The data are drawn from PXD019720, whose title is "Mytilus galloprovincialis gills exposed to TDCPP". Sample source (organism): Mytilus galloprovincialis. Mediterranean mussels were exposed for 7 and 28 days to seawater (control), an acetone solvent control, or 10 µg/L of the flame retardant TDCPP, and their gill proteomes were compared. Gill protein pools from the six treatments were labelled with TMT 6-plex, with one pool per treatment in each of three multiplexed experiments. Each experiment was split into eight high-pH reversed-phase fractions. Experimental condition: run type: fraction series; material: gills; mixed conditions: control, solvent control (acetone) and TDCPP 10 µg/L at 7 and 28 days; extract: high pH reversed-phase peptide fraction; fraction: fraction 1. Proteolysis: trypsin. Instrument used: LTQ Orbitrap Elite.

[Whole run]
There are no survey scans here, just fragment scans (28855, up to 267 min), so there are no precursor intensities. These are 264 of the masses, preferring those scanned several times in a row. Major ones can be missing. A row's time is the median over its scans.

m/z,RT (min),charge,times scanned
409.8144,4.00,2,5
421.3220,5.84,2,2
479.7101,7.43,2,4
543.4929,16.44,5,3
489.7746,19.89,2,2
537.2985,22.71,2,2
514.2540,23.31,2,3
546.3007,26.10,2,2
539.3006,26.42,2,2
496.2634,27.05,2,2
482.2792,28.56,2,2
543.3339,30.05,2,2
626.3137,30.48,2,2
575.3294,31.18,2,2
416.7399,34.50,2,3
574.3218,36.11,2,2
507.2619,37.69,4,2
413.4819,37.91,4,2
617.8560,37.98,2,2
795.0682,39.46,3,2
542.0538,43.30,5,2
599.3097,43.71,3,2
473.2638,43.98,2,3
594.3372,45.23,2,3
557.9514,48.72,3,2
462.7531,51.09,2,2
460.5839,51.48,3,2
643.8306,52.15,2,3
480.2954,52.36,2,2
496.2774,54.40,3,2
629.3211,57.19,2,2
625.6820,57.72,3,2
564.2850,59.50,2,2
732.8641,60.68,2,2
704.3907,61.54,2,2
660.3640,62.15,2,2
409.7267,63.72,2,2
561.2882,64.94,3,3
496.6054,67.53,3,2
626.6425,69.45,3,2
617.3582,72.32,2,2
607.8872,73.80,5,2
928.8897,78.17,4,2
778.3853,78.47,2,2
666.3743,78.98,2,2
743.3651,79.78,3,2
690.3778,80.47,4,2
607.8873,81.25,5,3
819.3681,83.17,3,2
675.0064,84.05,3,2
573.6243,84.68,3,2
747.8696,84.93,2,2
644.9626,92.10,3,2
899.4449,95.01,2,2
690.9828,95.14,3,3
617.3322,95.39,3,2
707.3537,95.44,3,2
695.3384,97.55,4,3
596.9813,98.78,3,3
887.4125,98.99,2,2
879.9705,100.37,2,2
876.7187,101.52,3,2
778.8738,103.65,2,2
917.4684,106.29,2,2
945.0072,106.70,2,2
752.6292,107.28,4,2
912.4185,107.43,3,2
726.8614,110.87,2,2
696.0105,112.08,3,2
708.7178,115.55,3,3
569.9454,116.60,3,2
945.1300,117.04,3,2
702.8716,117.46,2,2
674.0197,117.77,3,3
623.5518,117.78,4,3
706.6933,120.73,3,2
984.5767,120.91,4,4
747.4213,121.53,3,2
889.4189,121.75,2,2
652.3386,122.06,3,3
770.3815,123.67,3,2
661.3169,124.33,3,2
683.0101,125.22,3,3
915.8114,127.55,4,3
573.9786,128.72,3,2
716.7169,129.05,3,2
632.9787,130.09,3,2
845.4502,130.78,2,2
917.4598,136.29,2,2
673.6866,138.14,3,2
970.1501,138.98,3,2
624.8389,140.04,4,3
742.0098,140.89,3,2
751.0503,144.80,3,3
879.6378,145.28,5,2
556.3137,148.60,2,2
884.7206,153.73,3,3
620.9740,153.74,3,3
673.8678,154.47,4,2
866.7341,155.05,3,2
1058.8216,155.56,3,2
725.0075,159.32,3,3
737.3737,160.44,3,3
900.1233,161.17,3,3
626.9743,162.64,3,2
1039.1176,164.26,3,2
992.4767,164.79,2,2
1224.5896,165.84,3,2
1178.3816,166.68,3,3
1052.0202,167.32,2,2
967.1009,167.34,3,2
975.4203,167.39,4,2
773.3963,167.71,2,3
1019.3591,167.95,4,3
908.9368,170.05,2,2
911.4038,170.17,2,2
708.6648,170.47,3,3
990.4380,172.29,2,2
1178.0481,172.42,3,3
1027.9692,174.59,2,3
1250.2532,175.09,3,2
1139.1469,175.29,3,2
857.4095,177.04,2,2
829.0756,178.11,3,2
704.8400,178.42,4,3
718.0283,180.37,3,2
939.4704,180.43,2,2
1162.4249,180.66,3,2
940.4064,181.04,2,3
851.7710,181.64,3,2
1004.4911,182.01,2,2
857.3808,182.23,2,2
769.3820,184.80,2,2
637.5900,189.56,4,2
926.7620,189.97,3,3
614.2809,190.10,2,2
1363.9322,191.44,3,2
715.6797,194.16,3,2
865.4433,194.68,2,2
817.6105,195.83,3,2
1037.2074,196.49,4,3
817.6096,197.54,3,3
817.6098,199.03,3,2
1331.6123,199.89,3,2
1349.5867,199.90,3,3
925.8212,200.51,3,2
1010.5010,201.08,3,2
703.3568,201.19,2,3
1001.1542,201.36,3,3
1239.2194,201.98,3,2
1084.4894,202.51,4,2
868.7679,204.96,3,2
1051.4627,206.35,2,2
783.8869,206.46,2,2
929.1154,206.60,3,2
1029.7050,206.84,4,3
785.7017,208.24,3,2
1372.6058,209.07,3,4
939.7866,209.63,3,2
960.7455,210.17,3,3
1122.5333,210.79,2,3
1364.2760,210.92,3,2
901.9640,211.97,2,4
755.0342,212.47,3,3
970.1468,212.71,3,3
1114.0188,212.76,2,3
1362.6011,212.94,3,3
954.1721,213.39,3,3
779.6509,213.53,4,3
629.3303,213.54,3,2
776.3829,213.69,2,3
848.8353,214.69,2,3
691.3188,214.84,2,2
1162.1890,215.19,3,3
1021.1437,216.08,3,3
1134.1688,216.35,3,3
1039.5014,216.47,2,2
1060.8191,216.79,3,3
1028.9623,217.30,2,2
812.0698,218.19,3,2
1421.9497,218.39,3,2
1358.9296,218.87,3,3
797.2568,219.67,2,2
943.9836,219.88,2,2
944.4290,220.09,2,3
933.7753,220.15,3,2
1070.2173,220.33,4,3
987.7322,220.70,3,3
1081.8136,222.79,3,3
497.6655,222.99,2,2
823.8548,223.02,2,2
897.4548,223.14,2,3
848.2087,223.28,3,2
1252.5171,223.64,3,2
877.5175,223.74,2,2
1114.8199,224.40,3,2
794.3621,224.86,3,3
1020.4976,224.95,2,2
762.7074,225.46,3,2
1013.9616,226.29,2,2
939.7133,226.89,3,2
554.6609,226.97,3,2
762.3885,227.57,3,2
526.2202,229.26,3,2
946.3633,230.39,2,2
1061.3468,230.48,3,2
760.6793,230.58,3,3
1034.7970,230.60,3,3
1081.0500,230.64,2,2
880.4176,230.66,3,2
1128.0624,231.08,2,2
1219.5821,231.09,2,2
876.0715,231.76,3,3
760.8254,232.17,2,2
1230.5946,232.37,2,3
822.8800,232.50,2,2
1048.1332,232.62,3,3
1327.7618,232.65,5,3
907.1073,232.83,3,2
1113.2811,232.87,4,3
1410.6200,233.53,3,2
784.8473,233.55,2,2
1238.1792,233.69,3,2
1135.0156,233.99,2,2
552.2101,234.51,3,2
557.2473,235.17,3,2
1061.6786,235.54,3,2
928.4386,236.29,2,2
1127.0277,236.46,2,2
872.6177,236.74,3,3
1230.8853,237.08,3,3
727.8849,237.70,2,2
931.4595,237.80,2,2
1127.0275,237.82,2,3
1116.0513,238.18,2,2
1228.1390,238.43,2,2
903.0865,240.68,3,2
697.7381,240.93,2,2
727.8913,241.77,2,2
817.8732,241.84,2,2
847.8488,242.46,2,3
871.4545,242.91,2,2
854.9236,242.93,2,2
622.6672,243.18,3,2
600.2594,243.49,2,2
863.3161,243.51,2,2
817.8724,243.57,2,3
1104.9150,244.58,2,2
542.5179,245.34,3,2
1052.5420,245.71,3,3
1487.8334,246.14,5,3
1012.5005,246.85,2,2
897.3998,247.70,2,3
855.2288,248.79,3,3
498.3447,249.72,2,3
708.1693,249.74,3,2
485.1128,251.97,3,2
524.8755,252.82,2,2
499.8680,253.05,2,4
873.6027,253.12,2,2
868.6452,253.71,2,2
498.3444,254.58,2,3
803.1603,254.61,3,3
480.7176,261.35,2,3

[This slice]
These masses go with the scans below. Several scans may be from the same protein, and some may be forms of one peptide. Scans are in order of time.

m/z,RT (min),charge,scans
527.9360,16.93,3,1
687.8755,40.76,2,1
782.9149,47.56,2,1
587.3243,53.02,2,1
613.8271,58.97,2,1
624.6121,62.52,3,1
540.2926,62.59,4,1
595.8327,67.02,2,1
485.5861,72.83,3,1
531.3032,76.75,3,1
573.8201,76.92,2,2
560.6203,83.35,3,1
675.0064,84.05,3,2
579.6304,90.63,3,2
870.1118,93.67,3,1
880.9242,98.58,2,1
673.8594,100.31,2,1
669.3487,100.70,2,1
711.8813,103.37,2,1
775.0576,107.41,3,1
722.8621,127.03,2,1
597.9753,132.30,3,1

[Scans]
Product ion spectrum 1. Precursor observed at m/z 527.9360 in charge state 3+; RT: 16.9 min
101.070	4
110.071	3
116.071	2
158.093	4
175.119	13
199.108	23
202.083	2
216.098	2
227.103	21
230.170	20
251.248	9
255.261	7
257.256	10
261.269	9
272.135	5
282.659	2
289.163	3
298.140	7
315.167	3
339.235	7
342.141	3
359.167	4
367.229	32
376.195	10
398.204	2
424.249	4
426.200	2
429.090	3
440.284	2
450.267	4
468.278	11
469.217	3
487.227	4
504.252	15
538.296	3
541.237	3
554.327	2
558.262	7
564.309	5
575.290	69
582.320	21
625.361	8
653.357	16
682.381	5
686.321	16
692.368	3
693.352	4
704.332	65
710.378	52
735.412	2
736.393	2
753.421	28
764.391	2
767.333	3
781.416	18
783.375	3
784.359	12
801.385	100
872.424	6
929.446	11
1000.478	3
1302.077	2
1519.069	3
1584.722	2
Ranking:
1. [TMT6plex]-HTNAGAPEAQSNR, 99%
Protein: Vinculin (MGAL_10B058989, A0A8B6BJ49)
Identified fragments: imm Q 101.070, imm H 110.071, y1-NH3 158.093, y1 175.119, internal-PE-CO 199.108, internal-SN 202.083, internal-TN 216.098, internal-PE 227.103, tag ion 230.170, y2-NH3 272.135, b3-H2O++ 282.659, y2 289.163, internal-APE 298.140, a1 339.235, y3-NH3 359.167, b1 367.229, y3 376.195, internal-PEAQ 426.200, a2 440.284, b2-H2O 450.267, b2 468.278, y4-NH3 487.227, y4 504.252, a3 554.327, y5-NH3 558.262, b3-H2O 564.309, y5 575.290, b3 582.320, a4 625.361, b4 653.357, a5 682.381, y6-H2O 686.321, b5-H2O 692.368, b5-NH3 693.352, y6 704.332, b5 710.378, a6 753.421, b6-NH3 764.391, b6 781.416, y7-H2O 783.375, y7-NH3 784.359, y7 801.385, y8 872.424, y9 929.446, y10 1000.478

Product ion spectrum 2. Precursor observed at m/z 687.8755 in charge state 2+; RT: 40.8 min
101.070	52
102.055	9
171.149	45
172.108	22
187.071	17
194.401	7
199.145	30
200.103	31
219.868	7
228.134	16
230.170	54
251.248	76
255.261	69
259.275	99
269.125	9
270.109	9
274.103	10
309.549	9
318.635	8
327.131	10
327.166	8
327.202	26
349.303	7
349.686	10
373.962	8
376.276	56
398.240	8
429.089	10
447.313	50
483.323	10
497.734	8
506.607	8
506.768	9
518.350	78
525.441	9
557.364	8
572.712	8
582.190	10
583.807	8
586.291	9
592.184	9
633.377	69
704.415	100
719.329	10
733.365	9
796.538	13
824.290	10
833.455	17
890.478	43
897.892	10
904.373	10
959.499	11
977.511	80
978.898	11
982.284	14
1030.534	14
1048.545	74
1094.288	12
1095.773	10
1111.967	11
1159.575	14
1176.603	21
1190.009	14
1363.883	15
Ranking:
1. VVQASGEADAAK[TMT6plex], 99%
Protein: Prohibitin (MGAL_10B003470, A0A8B6BJW5)
Identified fragments: imm Q 101.070, imm E 102.055, a2 171.149, internal-QA-CO 172.108, internal-GE 187.071, b2 199.145, internal-QA 200.103, internal-VQ 228.134, tag ion 230.170, internal-SGE 274.103, b3 327.202, y1 376.276, b4 398.240, y2 447.313, y3 518.350, y4 633.377, y5 704.415, y6 833.455, y7 890.478, y8-H2O 959.499, y8 977.511, y9-H2O 1030.534, y9 1048.545, y10-NH3 1159.575, y10 1176.603

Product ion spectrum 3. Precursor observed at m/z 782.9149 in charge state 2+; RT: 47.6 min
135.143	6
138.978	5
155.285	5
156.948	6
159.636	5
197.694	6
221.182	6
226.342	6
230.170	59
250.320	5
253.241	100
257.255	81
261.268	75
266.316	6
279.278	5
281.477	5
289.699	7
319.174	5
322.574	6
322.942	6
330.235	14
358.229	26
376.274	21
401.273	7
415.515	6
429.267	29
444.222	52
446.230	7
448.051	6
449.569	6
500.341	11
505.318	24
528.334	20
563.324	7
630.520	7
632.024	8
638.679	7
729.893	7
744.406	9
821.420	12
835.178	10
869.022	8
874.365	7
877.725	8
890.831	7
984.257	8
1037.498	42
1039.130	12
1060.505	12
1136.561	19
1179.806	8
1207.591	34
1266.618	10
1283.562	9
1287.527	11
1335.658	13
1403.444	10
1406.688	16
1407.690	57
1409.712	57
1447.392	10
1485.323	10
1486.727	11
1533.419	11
Ranking:
1. [TMT6plex]-QAVSESNDEK[TMT6plex], 99%
Protein: Uncharacterized protein (MGAL_10B026389, A0A8B6EVR0)
Identified fragments: tag ion 230.170, a1 330.235, b1 358.229, y1 376.274, a2 401.273, b2 429.267, a3 500.341, y2 505.318, b3 528.334, b5 744.406, y5 821.420, y7 1037.498, b8 1060.505, y8 1136.561, y9 1207.591

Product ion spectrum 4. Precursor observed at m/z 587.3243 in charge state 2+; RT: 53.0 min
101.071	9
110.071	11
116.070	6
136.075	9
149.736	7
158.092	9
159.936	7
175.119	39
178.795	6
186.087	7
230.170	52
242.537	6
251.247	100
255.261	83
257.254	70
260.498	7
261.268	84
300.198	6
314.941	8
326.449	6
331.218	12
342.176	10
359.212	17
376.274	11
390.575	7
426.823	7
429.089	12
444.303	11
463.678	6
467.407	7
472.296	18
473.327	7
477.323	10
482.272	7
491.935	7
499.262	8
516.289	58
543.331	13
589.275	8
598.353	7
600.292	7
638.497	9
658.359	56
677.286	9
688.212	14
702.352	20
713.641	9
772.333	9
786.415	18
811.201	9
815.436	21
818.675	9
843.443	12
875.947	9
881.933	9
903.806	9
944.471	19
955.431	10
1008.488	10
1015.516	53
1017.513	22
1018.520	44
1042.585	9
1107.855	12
Ranking:
1. [TMT6plex]-EIADQGGVR, 99%
Protein: C2 domain-containing protein 3 (MGAL_10B066341, A0A8B6EWY9)
Identified fragments: imm Q 101.071, y1-NH3 158.092, y1 175.119, tag ion 230.170, a1 331.218, internal-QGGV 342.176, b1 359.212, a2 444.303, b2 472.296, y5-NH3 499.262, y5 516.289, b3 543.331, b4 658.359, y7 702.352, b5 786.415, y8 815.436, b6 843.443

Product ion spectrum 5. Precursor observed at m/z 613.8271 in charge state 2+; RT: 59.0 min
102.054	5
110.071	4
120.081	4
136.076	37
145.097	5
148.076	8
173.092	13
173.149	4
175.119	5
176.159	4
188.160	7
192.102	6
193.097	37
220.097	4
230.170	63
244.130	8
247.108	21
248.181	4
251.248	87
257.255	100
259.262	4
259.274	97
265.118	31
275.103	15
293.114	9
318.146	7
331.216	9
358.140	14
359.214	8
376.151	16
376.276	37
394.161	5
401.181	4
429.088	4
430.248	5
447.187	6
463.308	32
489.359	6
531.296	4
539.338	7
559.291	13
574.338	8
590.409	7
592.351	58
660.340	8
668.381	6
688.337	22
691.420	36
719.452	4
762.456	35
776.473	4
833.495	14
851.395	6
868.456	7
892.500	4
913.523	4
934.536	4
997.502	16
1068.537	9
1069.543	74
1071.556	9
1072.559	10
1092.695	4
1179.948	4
Ranking:
1. EYTAAVESK[TMT6plex], 99%
Protein: Prohibitin (MGAL_10B003470, A0A8B6BJW5)
Identified fragments: a1 102.054, imm Y 136.076, tag ion 230.170, internal-TAA 244.130, a2 265.118, b2-H2O 275.103, b2 293.114, b3-H2O 376.151, y1 376.276, b3 394.161, b4-H2O 447.187, y2 463.308, y3-H2O 574.338, y3 592.351, y4 691.420, y5 762.456, y6 833.495, y7 934.536

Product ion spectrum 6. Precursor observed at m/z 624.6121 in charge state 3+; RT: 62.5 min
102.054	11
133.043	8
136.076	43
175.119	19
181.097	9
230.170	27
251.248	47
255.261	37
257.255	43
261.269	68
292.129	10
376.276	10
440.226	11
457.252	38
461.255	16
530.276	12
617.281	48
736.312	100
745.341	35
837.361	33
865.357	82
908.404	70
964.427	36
Ranking:
1. [TMT6plex]-SGSC[Carbamidomethyl]DEVYQC[Carbamidomethyl]PNAR, 99%
Protein: Uncharacterized protein (MGAL_10B080421, A0A8B6HF91)
Identified fragments: imm E 102.054, imm C(cam) 133.043, imm Y 136.076, y1 175.119, tag ion 230.170, internal-YQ 292.129, y4-NH3 440.226, y4 457.252, b3 461.255, y5 617.281, b5 736.312, y6 745.341, a6 837.361, b6 865.357, y7 908.404, b7 964.427

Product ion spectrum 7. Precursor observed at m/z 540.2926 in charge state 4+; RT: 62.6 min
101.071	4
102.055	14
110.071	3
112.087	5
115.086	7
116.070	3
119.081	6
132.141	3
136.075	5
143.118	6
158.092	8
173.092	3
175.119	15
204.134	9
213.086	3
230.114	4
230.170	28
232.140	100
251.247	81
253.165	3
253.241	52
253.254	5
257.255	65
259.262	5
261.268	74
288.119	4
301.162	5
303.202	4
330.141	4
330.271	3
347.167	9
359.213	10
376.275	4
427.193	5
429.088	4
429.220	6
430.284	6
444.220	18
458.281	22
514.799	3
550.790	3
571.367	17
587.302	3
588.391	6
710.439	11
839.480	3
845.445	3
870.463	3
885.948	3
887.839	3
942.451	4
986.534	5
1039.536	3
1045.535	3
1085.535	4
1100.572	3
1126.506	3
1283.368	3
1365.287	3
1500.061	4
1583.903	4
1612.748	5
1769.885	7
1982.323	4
Ranking:
1. [TMT6plex]-EVLREEDEK[TMT6plex]QPN[Deamidated]GR, 99%
Protein: long-chain-fatty-acid--CoA ligase (MGAL_10B058556, A0A8B6EWM2)
Identified fragments: imm Q 101.071, imm E 102.055, imm R-NH3 112.087, y1-NH3 158.092, y1 175.119, tag ion 230.170, y2 232.140, y3-NH3 330.141, y3 347.167, b1 359.213, y4-NH3 427.193, a2 430.284, y4 444.220, b2 458.281, b7++ 550.790, b3 571.367, y8++ 587.302, b4-NH3 710.439, b5-NH3 839.480, b7 1100.572

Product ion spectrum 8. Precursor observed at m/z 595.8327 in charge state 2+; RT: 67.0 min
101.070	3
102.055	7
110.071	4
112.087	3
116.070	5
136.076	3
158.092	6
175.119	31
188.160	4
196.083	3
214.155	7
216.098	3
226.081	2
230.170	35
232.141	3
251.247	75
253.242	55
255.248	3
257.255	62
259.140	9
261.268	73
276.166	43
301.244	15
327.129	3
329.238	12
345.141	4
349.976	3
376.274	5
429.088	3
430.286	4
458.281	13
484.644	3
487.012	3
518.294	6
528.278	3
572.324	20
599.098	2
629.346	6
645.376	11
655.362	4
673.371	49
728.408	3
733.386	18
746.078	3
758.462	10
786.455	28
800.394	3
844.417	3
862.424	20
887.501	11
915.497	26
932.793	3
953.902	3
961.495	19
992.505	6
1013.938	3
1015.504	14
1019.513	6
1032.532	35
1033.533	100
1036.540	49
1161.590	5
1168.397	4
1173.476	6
Ranking:
1. [TMT6plex]-VENTLETR, 99%
Protein: V-type H+-transporting ATPase subunit E (MGAL_10B062376, A0A8B6C2G0)
Identified fragments: imm E 102.055, imm R-NH3 112.087, y1-NH3 158.092, y1 175.119, tag ion 230.170, y2-NH3 259.140, y2 276.166, a1 301.244, internal-ENT-H2O 327.129, b1 329.238, internal-ENT 345.141, a2 430.286, b2 458.281, y4 518.294, b3 572.324, a4 645.376, b4-H2O 655.362, b4 673.371, y6 733.386, a5 758.462, b5 786.455, y7-H2O 844.417, y7 862.424, a6 887.501, b6 915.497

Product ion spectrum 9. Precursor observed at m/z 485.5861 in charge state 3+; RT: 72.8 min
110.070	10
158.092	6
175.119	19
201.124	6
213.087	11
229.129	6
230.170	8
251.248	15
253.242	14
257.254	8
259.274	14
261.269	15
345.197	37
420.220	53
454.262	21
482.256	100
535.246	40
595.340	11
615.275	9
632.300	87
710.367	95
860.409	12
Ranking:
1. [TMT6plex]-DHLDIPDSSAR, 99%
Protein: a variant or close relative of RING-type E3 ubiquitin transferase (MGAL_10B066650, A0A8B6ES16)
Identified fragments: imm H 110.070, y1-NH3 158.092, y1 175.119, internal-PD 213.087, y2-NH3 229.129, tag ion 230.170, b1 345.197, y4 420.220, a2 454.262, b2 482.256, y5 535.246, b3 595.340, y6-NH3 615.275, y6 632.300, b4 710.367, y8 860.409

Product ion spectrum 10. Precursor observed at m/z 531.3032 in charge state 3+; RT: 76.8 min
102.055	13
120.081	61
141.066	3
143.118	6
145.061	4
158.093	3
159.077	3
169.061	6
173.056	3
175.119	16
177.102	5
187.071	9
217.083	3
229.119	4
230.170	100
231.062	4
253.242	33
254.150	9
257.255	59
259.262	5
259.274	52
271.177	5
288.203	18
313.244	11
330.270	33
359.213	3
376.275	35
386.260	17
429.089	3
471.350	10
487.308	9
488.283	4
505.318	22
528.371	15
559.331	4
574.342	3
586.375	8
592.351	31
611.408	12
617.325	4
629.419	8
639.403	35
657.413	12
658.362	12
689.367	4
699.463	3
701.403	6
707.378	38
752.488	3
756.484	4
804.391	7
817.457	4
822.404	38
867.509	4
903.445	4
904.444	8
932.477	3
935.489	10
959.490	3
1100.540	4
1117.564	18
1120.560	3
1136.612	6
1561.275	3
Ranking:
1. EGLK[TMT6plex]LDDSEK[TMT6plex], 99%
Protein: Heat shock protein 90kDa beta (MGAL_10B072105, A0A8B6BR27)
Identified fragments: a1 102.055, a2 159.077, b2-H2O 169.061, b2 187.071, tag ion 230.170, y1 376.275, y2-H2O 487.308, y2 505.318, internal-GLK[TMT6plex] 528.371, y3-H2O 574.342, internal-K[TMT6plex]LD 586.375, y3 592.351, a4 629.419, b4-H2O 639.403, b4 657.413, y4-H2O 689.367, internal-LK[TMT6plex]LD 699.463, internal-K[TMT6plex]LDD 701.403, y4 707.378, b5-H2O 752.488, y5-H2O 804.391, y5 822.404, b6-H2O 867.509, y6 935.489

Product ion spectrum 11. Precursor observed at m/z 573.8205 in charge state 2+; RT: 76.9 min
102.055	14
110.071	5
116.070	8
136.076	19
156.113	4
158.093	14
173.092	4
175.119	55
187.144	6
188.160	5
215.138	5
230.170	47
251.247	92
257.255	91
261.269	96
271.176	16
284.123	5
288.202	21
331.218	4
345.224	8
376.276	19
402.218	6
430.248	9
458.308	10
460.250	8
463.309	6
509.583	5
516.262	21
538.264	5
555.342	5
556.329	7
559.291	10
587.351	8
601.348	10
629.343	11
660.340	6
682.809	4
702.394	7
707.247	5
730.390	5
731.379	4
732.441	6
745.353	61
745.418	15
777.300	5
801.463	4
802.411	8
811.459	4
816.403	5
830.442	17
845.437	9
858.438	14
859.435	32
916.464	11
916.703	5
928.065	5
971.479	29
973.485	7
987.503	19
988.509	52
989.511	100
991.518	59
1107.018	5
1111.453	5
Ranking:
1. [TMT6plex]-AEEEGILR as its M+1 isotope, 90%
Protein: Vinculin (MGAL_10B058989, A0A8B6BJ49)
Identified fragments: imm E 102.055, y1-NH3 158.093, y1 175.119, tag ion 230.170, y2-NH3 271.176, y2 288.202, b2 430.248, y4 458.308, b3 559.291, y5 587.351, b5 745.353, a6 830.442, y7 845.437, b6 858.438
Looks chimeric with: [TMT6plex]-GDNITELR [z=2] - b2 402.218, b3 516.262, b4 629.343, b5 730.390, y6 745.418, b6 859.435

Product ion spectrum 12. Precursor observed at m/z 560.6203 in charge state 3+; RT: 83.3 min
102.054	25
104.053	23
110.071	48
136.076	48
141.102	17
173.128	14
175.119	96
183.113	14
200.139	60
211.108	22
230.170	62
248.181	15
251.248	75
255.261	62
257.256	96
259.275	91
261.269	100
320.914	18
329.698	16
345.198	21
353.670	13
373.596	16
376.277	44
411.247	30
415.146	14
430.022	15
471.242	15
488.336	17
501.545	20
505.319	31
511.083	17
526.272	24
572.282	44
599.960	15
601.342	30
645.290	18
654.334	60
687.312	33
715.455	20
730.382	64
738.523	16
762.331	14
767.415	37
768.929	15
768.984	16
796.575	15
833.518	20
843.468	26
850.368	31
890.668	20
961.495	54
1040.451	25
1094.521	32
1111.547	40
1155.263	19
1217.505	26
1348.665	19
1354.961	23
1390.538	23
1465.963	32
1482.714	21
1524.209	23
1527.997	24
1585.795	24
Ranking: not identified

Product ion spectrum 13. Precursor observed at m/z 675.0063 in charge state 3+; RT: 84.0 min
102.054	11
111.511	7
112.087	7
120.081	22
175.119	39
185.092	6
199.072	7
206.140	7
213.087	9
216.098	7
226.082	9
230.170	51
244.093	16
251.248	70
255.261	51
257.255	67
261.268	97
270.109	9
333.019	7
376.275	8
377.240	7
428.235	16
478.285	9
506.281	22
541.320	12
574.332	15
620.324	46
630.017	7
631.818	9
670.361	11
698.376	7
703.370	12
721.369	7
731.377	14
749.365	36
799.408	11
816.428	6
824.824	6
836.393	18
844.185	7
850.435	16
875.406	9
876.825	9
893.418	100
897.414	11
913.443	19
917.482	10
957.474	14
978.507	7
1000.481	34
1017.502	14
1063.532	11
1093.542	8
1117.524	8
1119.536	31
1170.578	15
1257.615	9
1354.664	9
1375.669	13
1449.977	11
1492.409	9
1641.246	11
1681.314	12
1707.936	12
Ranking:
1. [TMT6plex]-FENESGLSNEEINRR, 99%
Protein: BEACH-type PH domain-containing protein (MGAL_10B016791, A0A8B6HF22)
Identified fragments: imm E 102.054, imm R-NH3 112.087, imm F 120.081, y1 175.119, tag ion 230.170, b1 377.240, y3-NH3 428.235, a2 478.285, b2 506.281, y4-NH3 541.320, b3 620.324, y5-NH3 670.361, a4 721.369, b4 749.365, y6-NH3 799.408, y6 816.428, b5 836.393, b6-H2O 875.406, b6 893.418, y7-NH3 913.443, y8-NH3 1000.481, y8 1017.502, b8 1093.542, y10-NH3 1170.578, y11-NH3 1257.615

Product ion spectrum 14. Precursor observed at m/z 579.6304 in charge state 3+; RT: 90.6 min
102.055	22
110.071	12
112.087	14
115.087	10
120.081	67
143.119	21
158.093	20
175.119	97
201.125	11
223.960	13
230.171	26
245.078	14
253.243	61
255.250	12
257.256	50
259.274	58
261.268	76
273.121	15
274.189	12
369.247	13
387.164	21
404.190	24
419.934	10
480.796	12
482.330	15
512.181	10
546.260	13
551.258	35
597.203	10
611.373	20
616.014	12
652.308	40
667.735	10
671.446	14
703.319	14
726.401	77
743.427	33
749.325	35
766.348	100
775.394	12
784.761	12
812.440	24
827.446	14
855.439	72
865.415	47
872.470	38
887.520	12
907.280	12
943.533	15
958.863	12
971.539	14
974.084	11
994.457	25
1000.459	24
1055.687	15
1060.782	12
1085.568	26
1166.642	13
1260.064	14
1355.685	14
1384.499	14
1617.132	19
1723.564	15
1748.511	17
Ranking:
1. [TMT6plex]-RLEDEVNTFNDR, 99%
Protein: Septin (MGAL_10B044968, A0A8B6BFN0)
Identified fragments: imm E 102.055, imm R-NH3 112.087, imm F 120.081, y1-NH3 158.093, y1 175.119, tag ion 230.171, internal-ED 245.078, y2-NH3 273.121, y3-NH3 387.164, y3 404.190, b2-NH3 482.330, y4 551.258, b3-NH3 611.373, y5 652.308, b4-NH3 726.401, b4 743.427, y6-NH3 749.325, y6 766.348, b5-NH3 855.439, y7 865.415, b5 872.470, b6 971.539, y8 994.457

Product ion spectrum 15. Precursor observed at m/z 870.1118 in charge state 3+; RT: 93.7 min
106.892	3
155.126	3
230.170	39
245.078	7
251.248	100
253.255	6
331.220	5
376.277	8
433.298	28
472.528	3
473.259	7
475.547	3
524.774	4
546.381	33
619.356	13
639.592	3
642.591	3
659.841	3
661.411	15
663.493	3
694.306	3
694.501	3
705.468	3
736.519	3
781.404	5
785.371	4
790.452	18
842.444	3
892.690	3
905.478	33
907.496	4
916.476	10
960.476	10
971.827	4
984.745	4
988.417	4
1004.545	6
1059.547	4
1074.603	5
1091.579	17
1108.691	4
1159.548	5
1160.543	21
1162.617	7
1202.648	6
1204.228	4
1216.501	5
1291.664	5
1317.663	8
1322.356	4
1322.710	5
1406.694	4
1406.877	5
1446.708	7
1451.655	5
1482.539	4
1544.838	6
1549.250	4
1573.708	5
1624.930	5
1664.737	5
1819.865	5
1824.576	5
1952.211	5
Ranking:
1. [TMT6plex]-ENK[TMT6plex]QDEDEASVDEDIGK[TMT6plex], 99%
Protein: a variant or close relative of Heat shock protein 90kDa beta (MGAL_10B072105, A0A8B6BR27)
Identified fragments: tag ion 230.170, a1 331.220, y1 376.277, y2 433.298, b2 473.259, y3 546.381, y4 661.411, y5 790.452, y6 905.478, y7 1004.545, y15-H2O++ 1059.547, y8 1091.579, y9 1162.617, b6 1202.648, y10 1291.664, b7 1317.663, y11 1406.694, b8 1446.708

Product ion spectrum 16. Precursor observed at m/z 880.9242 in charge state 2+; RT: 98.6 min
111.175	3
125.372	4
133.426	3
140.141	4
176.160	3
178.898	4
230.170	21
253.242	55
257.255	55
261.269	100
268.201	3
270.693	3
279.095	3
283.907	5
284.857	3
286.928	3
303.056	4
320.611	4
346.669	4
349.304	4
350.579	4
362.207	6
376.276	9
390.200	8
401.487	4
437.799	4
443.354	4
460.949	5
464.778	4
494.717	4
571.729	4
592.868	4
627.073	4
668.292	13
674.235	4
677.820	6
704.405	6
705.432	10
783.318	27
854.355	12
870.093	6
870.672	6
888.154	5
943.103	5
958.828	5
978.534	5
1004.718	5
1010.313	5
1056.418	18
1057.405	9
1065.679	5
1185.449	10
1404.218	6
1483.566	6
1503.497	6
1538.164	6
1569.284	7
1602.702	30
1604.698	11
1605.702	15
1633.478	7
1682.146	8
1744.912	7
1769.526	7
Ranking:
1. [TMT6plex]-C[Carbamidomethyl]YDDASDELSK[TMT6plex], 99%
Protein: Uncharacterized protein (MGAL_10B080421, A0A8B6HF91)
Identified fragments: tag ion 230.170, a1 362.207, y1 376.276, b1 390.200, b3 668.292, y10-NH3++ 677.820, y4 705.432, b4 783.318, b5 854.355, y7 978.534, b7 1056.418, b8 1185.449

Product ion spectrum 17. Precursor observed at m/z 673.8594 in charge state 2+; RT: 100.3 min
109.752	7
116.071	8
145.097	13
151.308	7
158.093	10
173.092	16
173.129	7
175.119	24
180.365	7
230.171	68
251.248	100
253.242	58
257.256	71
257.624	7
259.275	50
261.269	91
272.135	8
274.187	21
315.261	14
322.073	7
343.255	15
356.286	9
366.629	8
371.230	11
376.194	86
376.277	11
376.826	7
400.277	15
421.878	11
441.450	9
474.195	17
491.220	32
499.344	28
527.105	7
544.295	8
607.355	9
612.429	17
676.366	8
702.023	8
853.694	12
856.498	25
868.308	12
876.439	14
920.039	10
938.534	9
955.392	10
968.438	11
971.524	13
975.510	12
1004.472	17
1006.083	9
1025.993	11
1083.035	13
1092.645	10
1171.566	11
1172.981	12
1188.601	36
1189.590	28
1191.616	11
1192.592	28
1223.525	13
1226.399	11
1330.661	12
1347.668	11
Ranking:
1. [TMT6plex]-LGVIEDN[Deamidated]SNR, 99%
Protein: Heat shock protein 90kDa beta (MGAL_10B072105, A0A8B6BR27)
Identified fragments: y1-NH3 158.093, y1 175.119, tag ion 230.171, y2-NH3 272.135, a1 315.261, b1 343.255, y3 376.194, b2 400.277, y4-NH3 474.195, y4 491.220, b3 499.344, b4 612.429, b6 856.498, b7 971.524, y9 1004.472

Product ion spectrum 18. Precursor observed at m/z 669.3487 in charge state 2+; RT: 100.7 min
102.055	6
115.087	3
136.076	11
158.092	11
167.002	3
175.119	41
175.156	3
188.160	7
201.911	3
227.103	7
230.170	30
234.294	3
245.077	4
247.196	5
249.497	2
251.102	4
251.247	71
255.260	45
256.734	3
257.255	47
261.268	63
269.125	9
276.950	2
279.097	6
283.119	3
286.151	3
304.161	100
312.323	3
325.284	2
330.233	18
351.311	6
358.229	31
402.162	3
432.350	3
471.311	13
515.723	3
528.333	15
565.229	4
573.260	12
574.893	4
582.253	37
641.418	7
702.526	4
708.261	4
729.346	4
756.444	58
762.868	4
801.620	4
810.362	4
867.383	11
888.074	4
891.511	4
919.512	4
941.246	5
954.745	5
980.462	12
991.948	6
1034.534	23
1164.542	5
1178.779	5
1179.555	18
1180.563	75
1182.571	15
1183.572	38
Ranking:
1. [TMT6plex]-QLGLDYDER, 99%
Protein: Prohibitin (MGAL_10B003470, A0A8B6BJW5)
Identified fragments: imm E 102.055, imm Y 136.076, y1-NH3 158.092, y1 175.119, tag ion 230.170, internal-DE 245.077, internal-DY-CO 251.102, internal-DY 279.097, y4-NH3++ 283.119, y2-H2O 286.151, y2 304.161, a1 330.233, b1 358.229, y3-NH3 402.162, b2 471.311, b3 528.333, y4-NH3 565.229, y4 582.253, b4 641.418, b5 756.444, y6 810.362, y7 867.383, a6 891.511, b6 919.512, y8 980.462, b7 1034.534

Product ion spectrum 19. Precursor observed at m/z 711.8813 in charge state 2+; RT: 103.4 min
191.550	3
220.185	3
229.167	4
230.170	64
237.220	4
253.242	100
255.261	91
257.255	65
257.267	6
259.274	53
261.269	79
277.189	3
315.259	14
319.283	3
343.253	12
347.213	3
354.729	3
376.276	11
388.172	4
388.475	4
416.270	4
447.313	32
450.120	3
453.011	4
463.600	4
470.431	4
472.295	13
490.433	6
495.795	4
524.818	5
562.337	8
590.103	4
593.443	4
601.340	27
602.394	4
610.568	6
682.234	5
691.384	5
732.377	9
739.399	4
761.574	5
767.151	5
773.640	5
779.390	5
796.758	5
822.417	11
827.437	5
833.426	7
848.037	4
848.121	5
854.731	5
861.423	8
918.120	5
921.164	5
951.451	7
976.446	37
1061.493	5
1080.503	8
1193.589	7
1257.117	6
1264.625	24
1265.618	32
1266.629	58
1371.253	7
Ranking:
1. [TMT6plex]-IEEMEDAK[TMT6plex], 99%
Protein: Tektin (MGAL_10B089700, A0A8B6FPY5)
Identified fragments: tag ion 230.170, a1 315.259, b1 343.253, y1 376.276, y2 447.313, b2 472.295, y3 562.337, b3 601.340, y4 691.384, b4 732.377, y5 822.417, a5 833.426, b5 861.423, y6 951.451, b6 976.446, y7 1080.503

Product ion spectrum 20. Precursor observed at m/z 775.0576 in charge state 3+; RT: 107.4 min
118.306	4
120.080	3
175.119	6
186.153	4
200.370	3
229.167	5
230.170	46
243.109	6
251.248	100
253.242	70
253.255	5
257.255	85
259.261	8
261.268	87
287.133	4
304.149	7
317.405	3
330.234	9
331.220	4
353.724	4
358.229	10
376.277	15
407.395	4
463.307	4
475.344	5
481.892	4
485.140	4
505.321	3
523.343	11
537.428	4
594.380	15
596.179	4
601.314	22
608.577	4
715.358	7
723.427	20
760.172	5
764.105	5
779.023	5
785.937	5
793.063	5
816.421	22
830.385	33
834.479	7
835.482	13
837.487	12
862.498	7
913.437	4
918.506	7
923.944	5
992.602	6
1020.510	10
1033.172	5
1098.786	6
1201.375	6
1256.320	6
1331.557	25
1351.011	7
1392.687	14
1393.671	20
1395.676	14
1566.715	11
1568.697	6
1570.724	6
Ranking:
1. [TMT6plex]-QQDGGDQEEDLREAFK[TMT6plex], 99%
Protein: EF-hand domain-containing protein (MGAL_10B058419, A0A8B6FTZ1)
Identified fragments: imm F 120.080, tag ion 230.170, a1 330.234, b1 358.229, y1 376.277, y2 523.343, y3 594.380, b3 601.314, b5 715.358, y4 723.427, b6 830.385, y5-NH3 862.498, y6 992.602, b10 1331.557

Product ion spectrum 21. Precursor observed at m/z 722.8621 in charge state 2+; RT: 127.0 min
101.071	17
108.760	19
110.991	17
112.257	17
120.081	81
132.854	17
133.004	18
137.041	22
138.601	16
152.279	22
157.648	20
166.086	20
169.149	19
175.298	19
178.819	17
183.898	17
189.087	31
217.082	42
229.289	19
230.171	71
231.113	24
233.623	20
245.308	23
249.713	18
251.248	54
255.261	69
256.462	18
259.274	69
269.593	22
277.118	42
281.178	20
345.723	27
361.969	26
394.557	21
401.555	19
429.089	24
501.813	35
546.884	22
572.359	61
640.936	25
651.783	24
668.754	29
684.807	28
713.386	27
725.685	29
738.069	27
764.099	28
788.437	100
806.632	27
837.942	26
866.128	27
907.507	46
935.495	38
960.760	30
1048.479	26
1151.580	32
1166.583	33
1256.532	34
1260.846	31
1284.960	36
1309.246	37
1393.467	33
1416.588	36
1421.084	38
Ranking:
1. TDVK[TMT6plex]DFSEQF, 80%
2. another sequence or form, 20%
Protein: PDZ domain-containing protein GIPC (MGAL_10B080957, A0A8B6EDJ9), if the peptide is right
Identified fragments: imm Q 101.071, imm F 120.081, y1 166.086, a2 189.087, b2 217.082, tag ion 230.171, y2-NH3 277.118, b5 788.437, b8 1151.580

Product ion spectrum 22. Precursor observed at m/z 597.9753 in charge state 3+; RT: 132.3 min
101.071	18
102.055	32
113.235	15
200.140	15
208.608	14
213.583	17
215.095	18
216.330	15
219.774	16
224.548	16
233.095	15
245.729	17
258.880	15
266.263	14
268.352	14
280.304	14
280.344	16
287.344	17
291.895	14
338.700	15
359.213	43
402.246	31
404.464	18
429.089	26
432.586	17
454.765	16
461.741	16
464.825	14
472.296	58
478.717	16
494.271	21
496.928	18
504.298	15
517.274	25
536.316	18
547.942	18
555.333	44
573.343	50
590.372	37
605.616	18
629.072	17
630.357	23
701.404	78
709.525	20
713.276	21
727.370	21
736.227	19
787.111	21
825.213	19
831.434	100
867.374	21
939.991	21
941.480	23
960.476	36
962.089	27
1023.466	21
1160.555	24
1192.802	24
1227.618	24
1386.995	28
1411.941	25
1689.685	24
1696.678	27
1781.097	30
Ranking:
1. [TMT6plex]-EITQMESNIDNLR, 99%
Protein: Tektin (MGAL_10B089700, A0A8B6FPY5)
Identified fragments: imm Q 101.071, imm E 102.055, b1 359.213, y3 402.246, b2 472.296, y4 517.274, b3-H2O 555.333, b3 573.343, y5 630.357, b4 701.404, y6-NH3 727.370, y7 831.434, y8 960.476

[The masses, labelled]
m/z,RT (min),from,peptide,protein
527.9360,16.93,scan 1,[TMT6plex]-HTNAGAPEAQSNR,Vinculin (A0A8B6BJ49)
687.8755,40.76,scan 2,VVQASGEADAAK[TMT6plex],Prohibitin (A0A8B6BJW5)
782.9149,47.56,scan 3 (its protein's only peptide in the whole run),[TMT6plex]-QAVSESNDEK[TMT6plex],Uncharacterized protein (A0A8B6EVR0) (rests on one peptide)
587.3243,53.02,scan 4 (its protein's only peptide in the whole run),[TMT6plex]-EIADQGGVR,C2 domain-containing protein 3 (A0A8B6EWY9) (rests on one peptide)
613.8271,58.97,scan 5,EYTAAVESK[TMT6plex],Prohibitin (A0A8B6BJW5)
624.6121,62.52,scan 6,[TMT6plex]-SGSC[Carbamidomethyl]DEVYQC[Carbamidomethyl]PNAR,Uncharacterized protein (A0A8B6HF91)
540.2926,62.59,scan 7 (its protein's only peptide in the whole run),[TMT6plex]-EVLREEDEK[TMT6plex]QPN[Deamidated]GR,long-chain-fatty-acid--CoA ligase (A0A8B6EWM2) (rests on one peptide)
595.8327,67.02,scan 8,[TMT6plex]-VENTLETR,V-type H+-transporting ATPase subunit E (A0A8B6C2G0)
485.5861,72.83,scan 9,[TMT6plex]-DHLDIPDSSAR,a variant or close relative of RING-type E3 ubiquitin transferase (A0A8B6ES16)
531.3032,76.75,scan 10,EGLK[TMT6plex]LDDSEK[TMT6plex],Heat shock protein 90kDa beta (A0A8B6BR27)
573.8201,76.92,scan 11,[TMT6plex]-AEEEGILR as its M+1 isotope,Vinculin (A0A8B6BJ49)
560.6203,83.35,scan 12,unknown,-
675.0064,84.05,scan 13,[TMT6plex]-FENESGLSNEEINRR,BEACH-type PH domain-containing protein (A0A8B6HF22)
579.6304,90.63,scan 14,[TMT6plex]-RLEDEVNTFNDR,Septin (A0A8B6BFN0)
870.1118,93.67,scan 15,[TMT6plex]-ENK[TMT6plex]QDEDEASVDEDIGK[TMT6plex],a variant or close relative of Heat shock protein 90kDa beta (A0A8B6BR27)
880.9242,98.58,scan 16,[TMT6plex]-C[Carbamidomethyl]YDDASDELSK[TMT6plex],Uncharacterized protein (A0A8B6HF91)
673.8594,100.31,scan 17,[TMT6plex]-LGVIEDN[Deamidated]SNR,Heat shock protein 90kDa beta (A0A8B6BR27)
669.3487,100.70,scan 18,[TMT6plex]-QLGLDYDER,Prohibitin (A0A8B6BJW5)
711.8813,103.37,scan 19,[TMT6plex]-IEEMEDAK[TMT6plex],Tektin (A0A8B6FPY5)
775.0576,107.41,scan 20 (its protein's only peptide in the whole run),[TMT6plex]-QQDGGDQEEDLREAFK[TMT6plex],EF-hand domain-containing protein (A0A8B6FTZ1) (rests on one peptide)
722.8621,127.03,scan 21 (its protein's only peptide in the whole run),TDVK[TMT6plex]DFSEQF (uncertain),"PDZ domain-containing protein GIPC (A0A8B6EDJ9), if the peptide is right (rests on one peptide)"
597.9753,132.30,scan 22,[TMT6plex]-EITQMESNIDNLR,Tektin (A0A8B6FPY5)

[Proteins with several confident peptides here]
- Scans 1 and 11: 2 peptides of Vinculin (MGAL_10B058989, A0A8B6BJ49). These scans cover residues 216-228 and 618-625 of its 972 residues.
- Scans 2, 5 and 18: 3 peptides of Prohibitin (MGAL_10B003470, A0A8B6BJW5). These scans cover residues 123-131, 192-200 and 225-236 of its 245 residues.
- Scans 6 and 16: 2 peptides of Uncharacterized protein (MGAL_10B080421, A0A8B6HF91). These scans cover residues 19-32 and 127-137 of its 191 residues.
- Scans 10, 15 and 17: 3 peptides of Heat shock protein 90kDa beta (MGAL_10B072105, A0A8B6BR27) or of its close relatives.
- Scans 19 and 22: 2 peptides of Tektin (MGAL_10B089700, A0A8B6FPY5). These scans cover residues 310-317 and 330-342 of its 449 residues.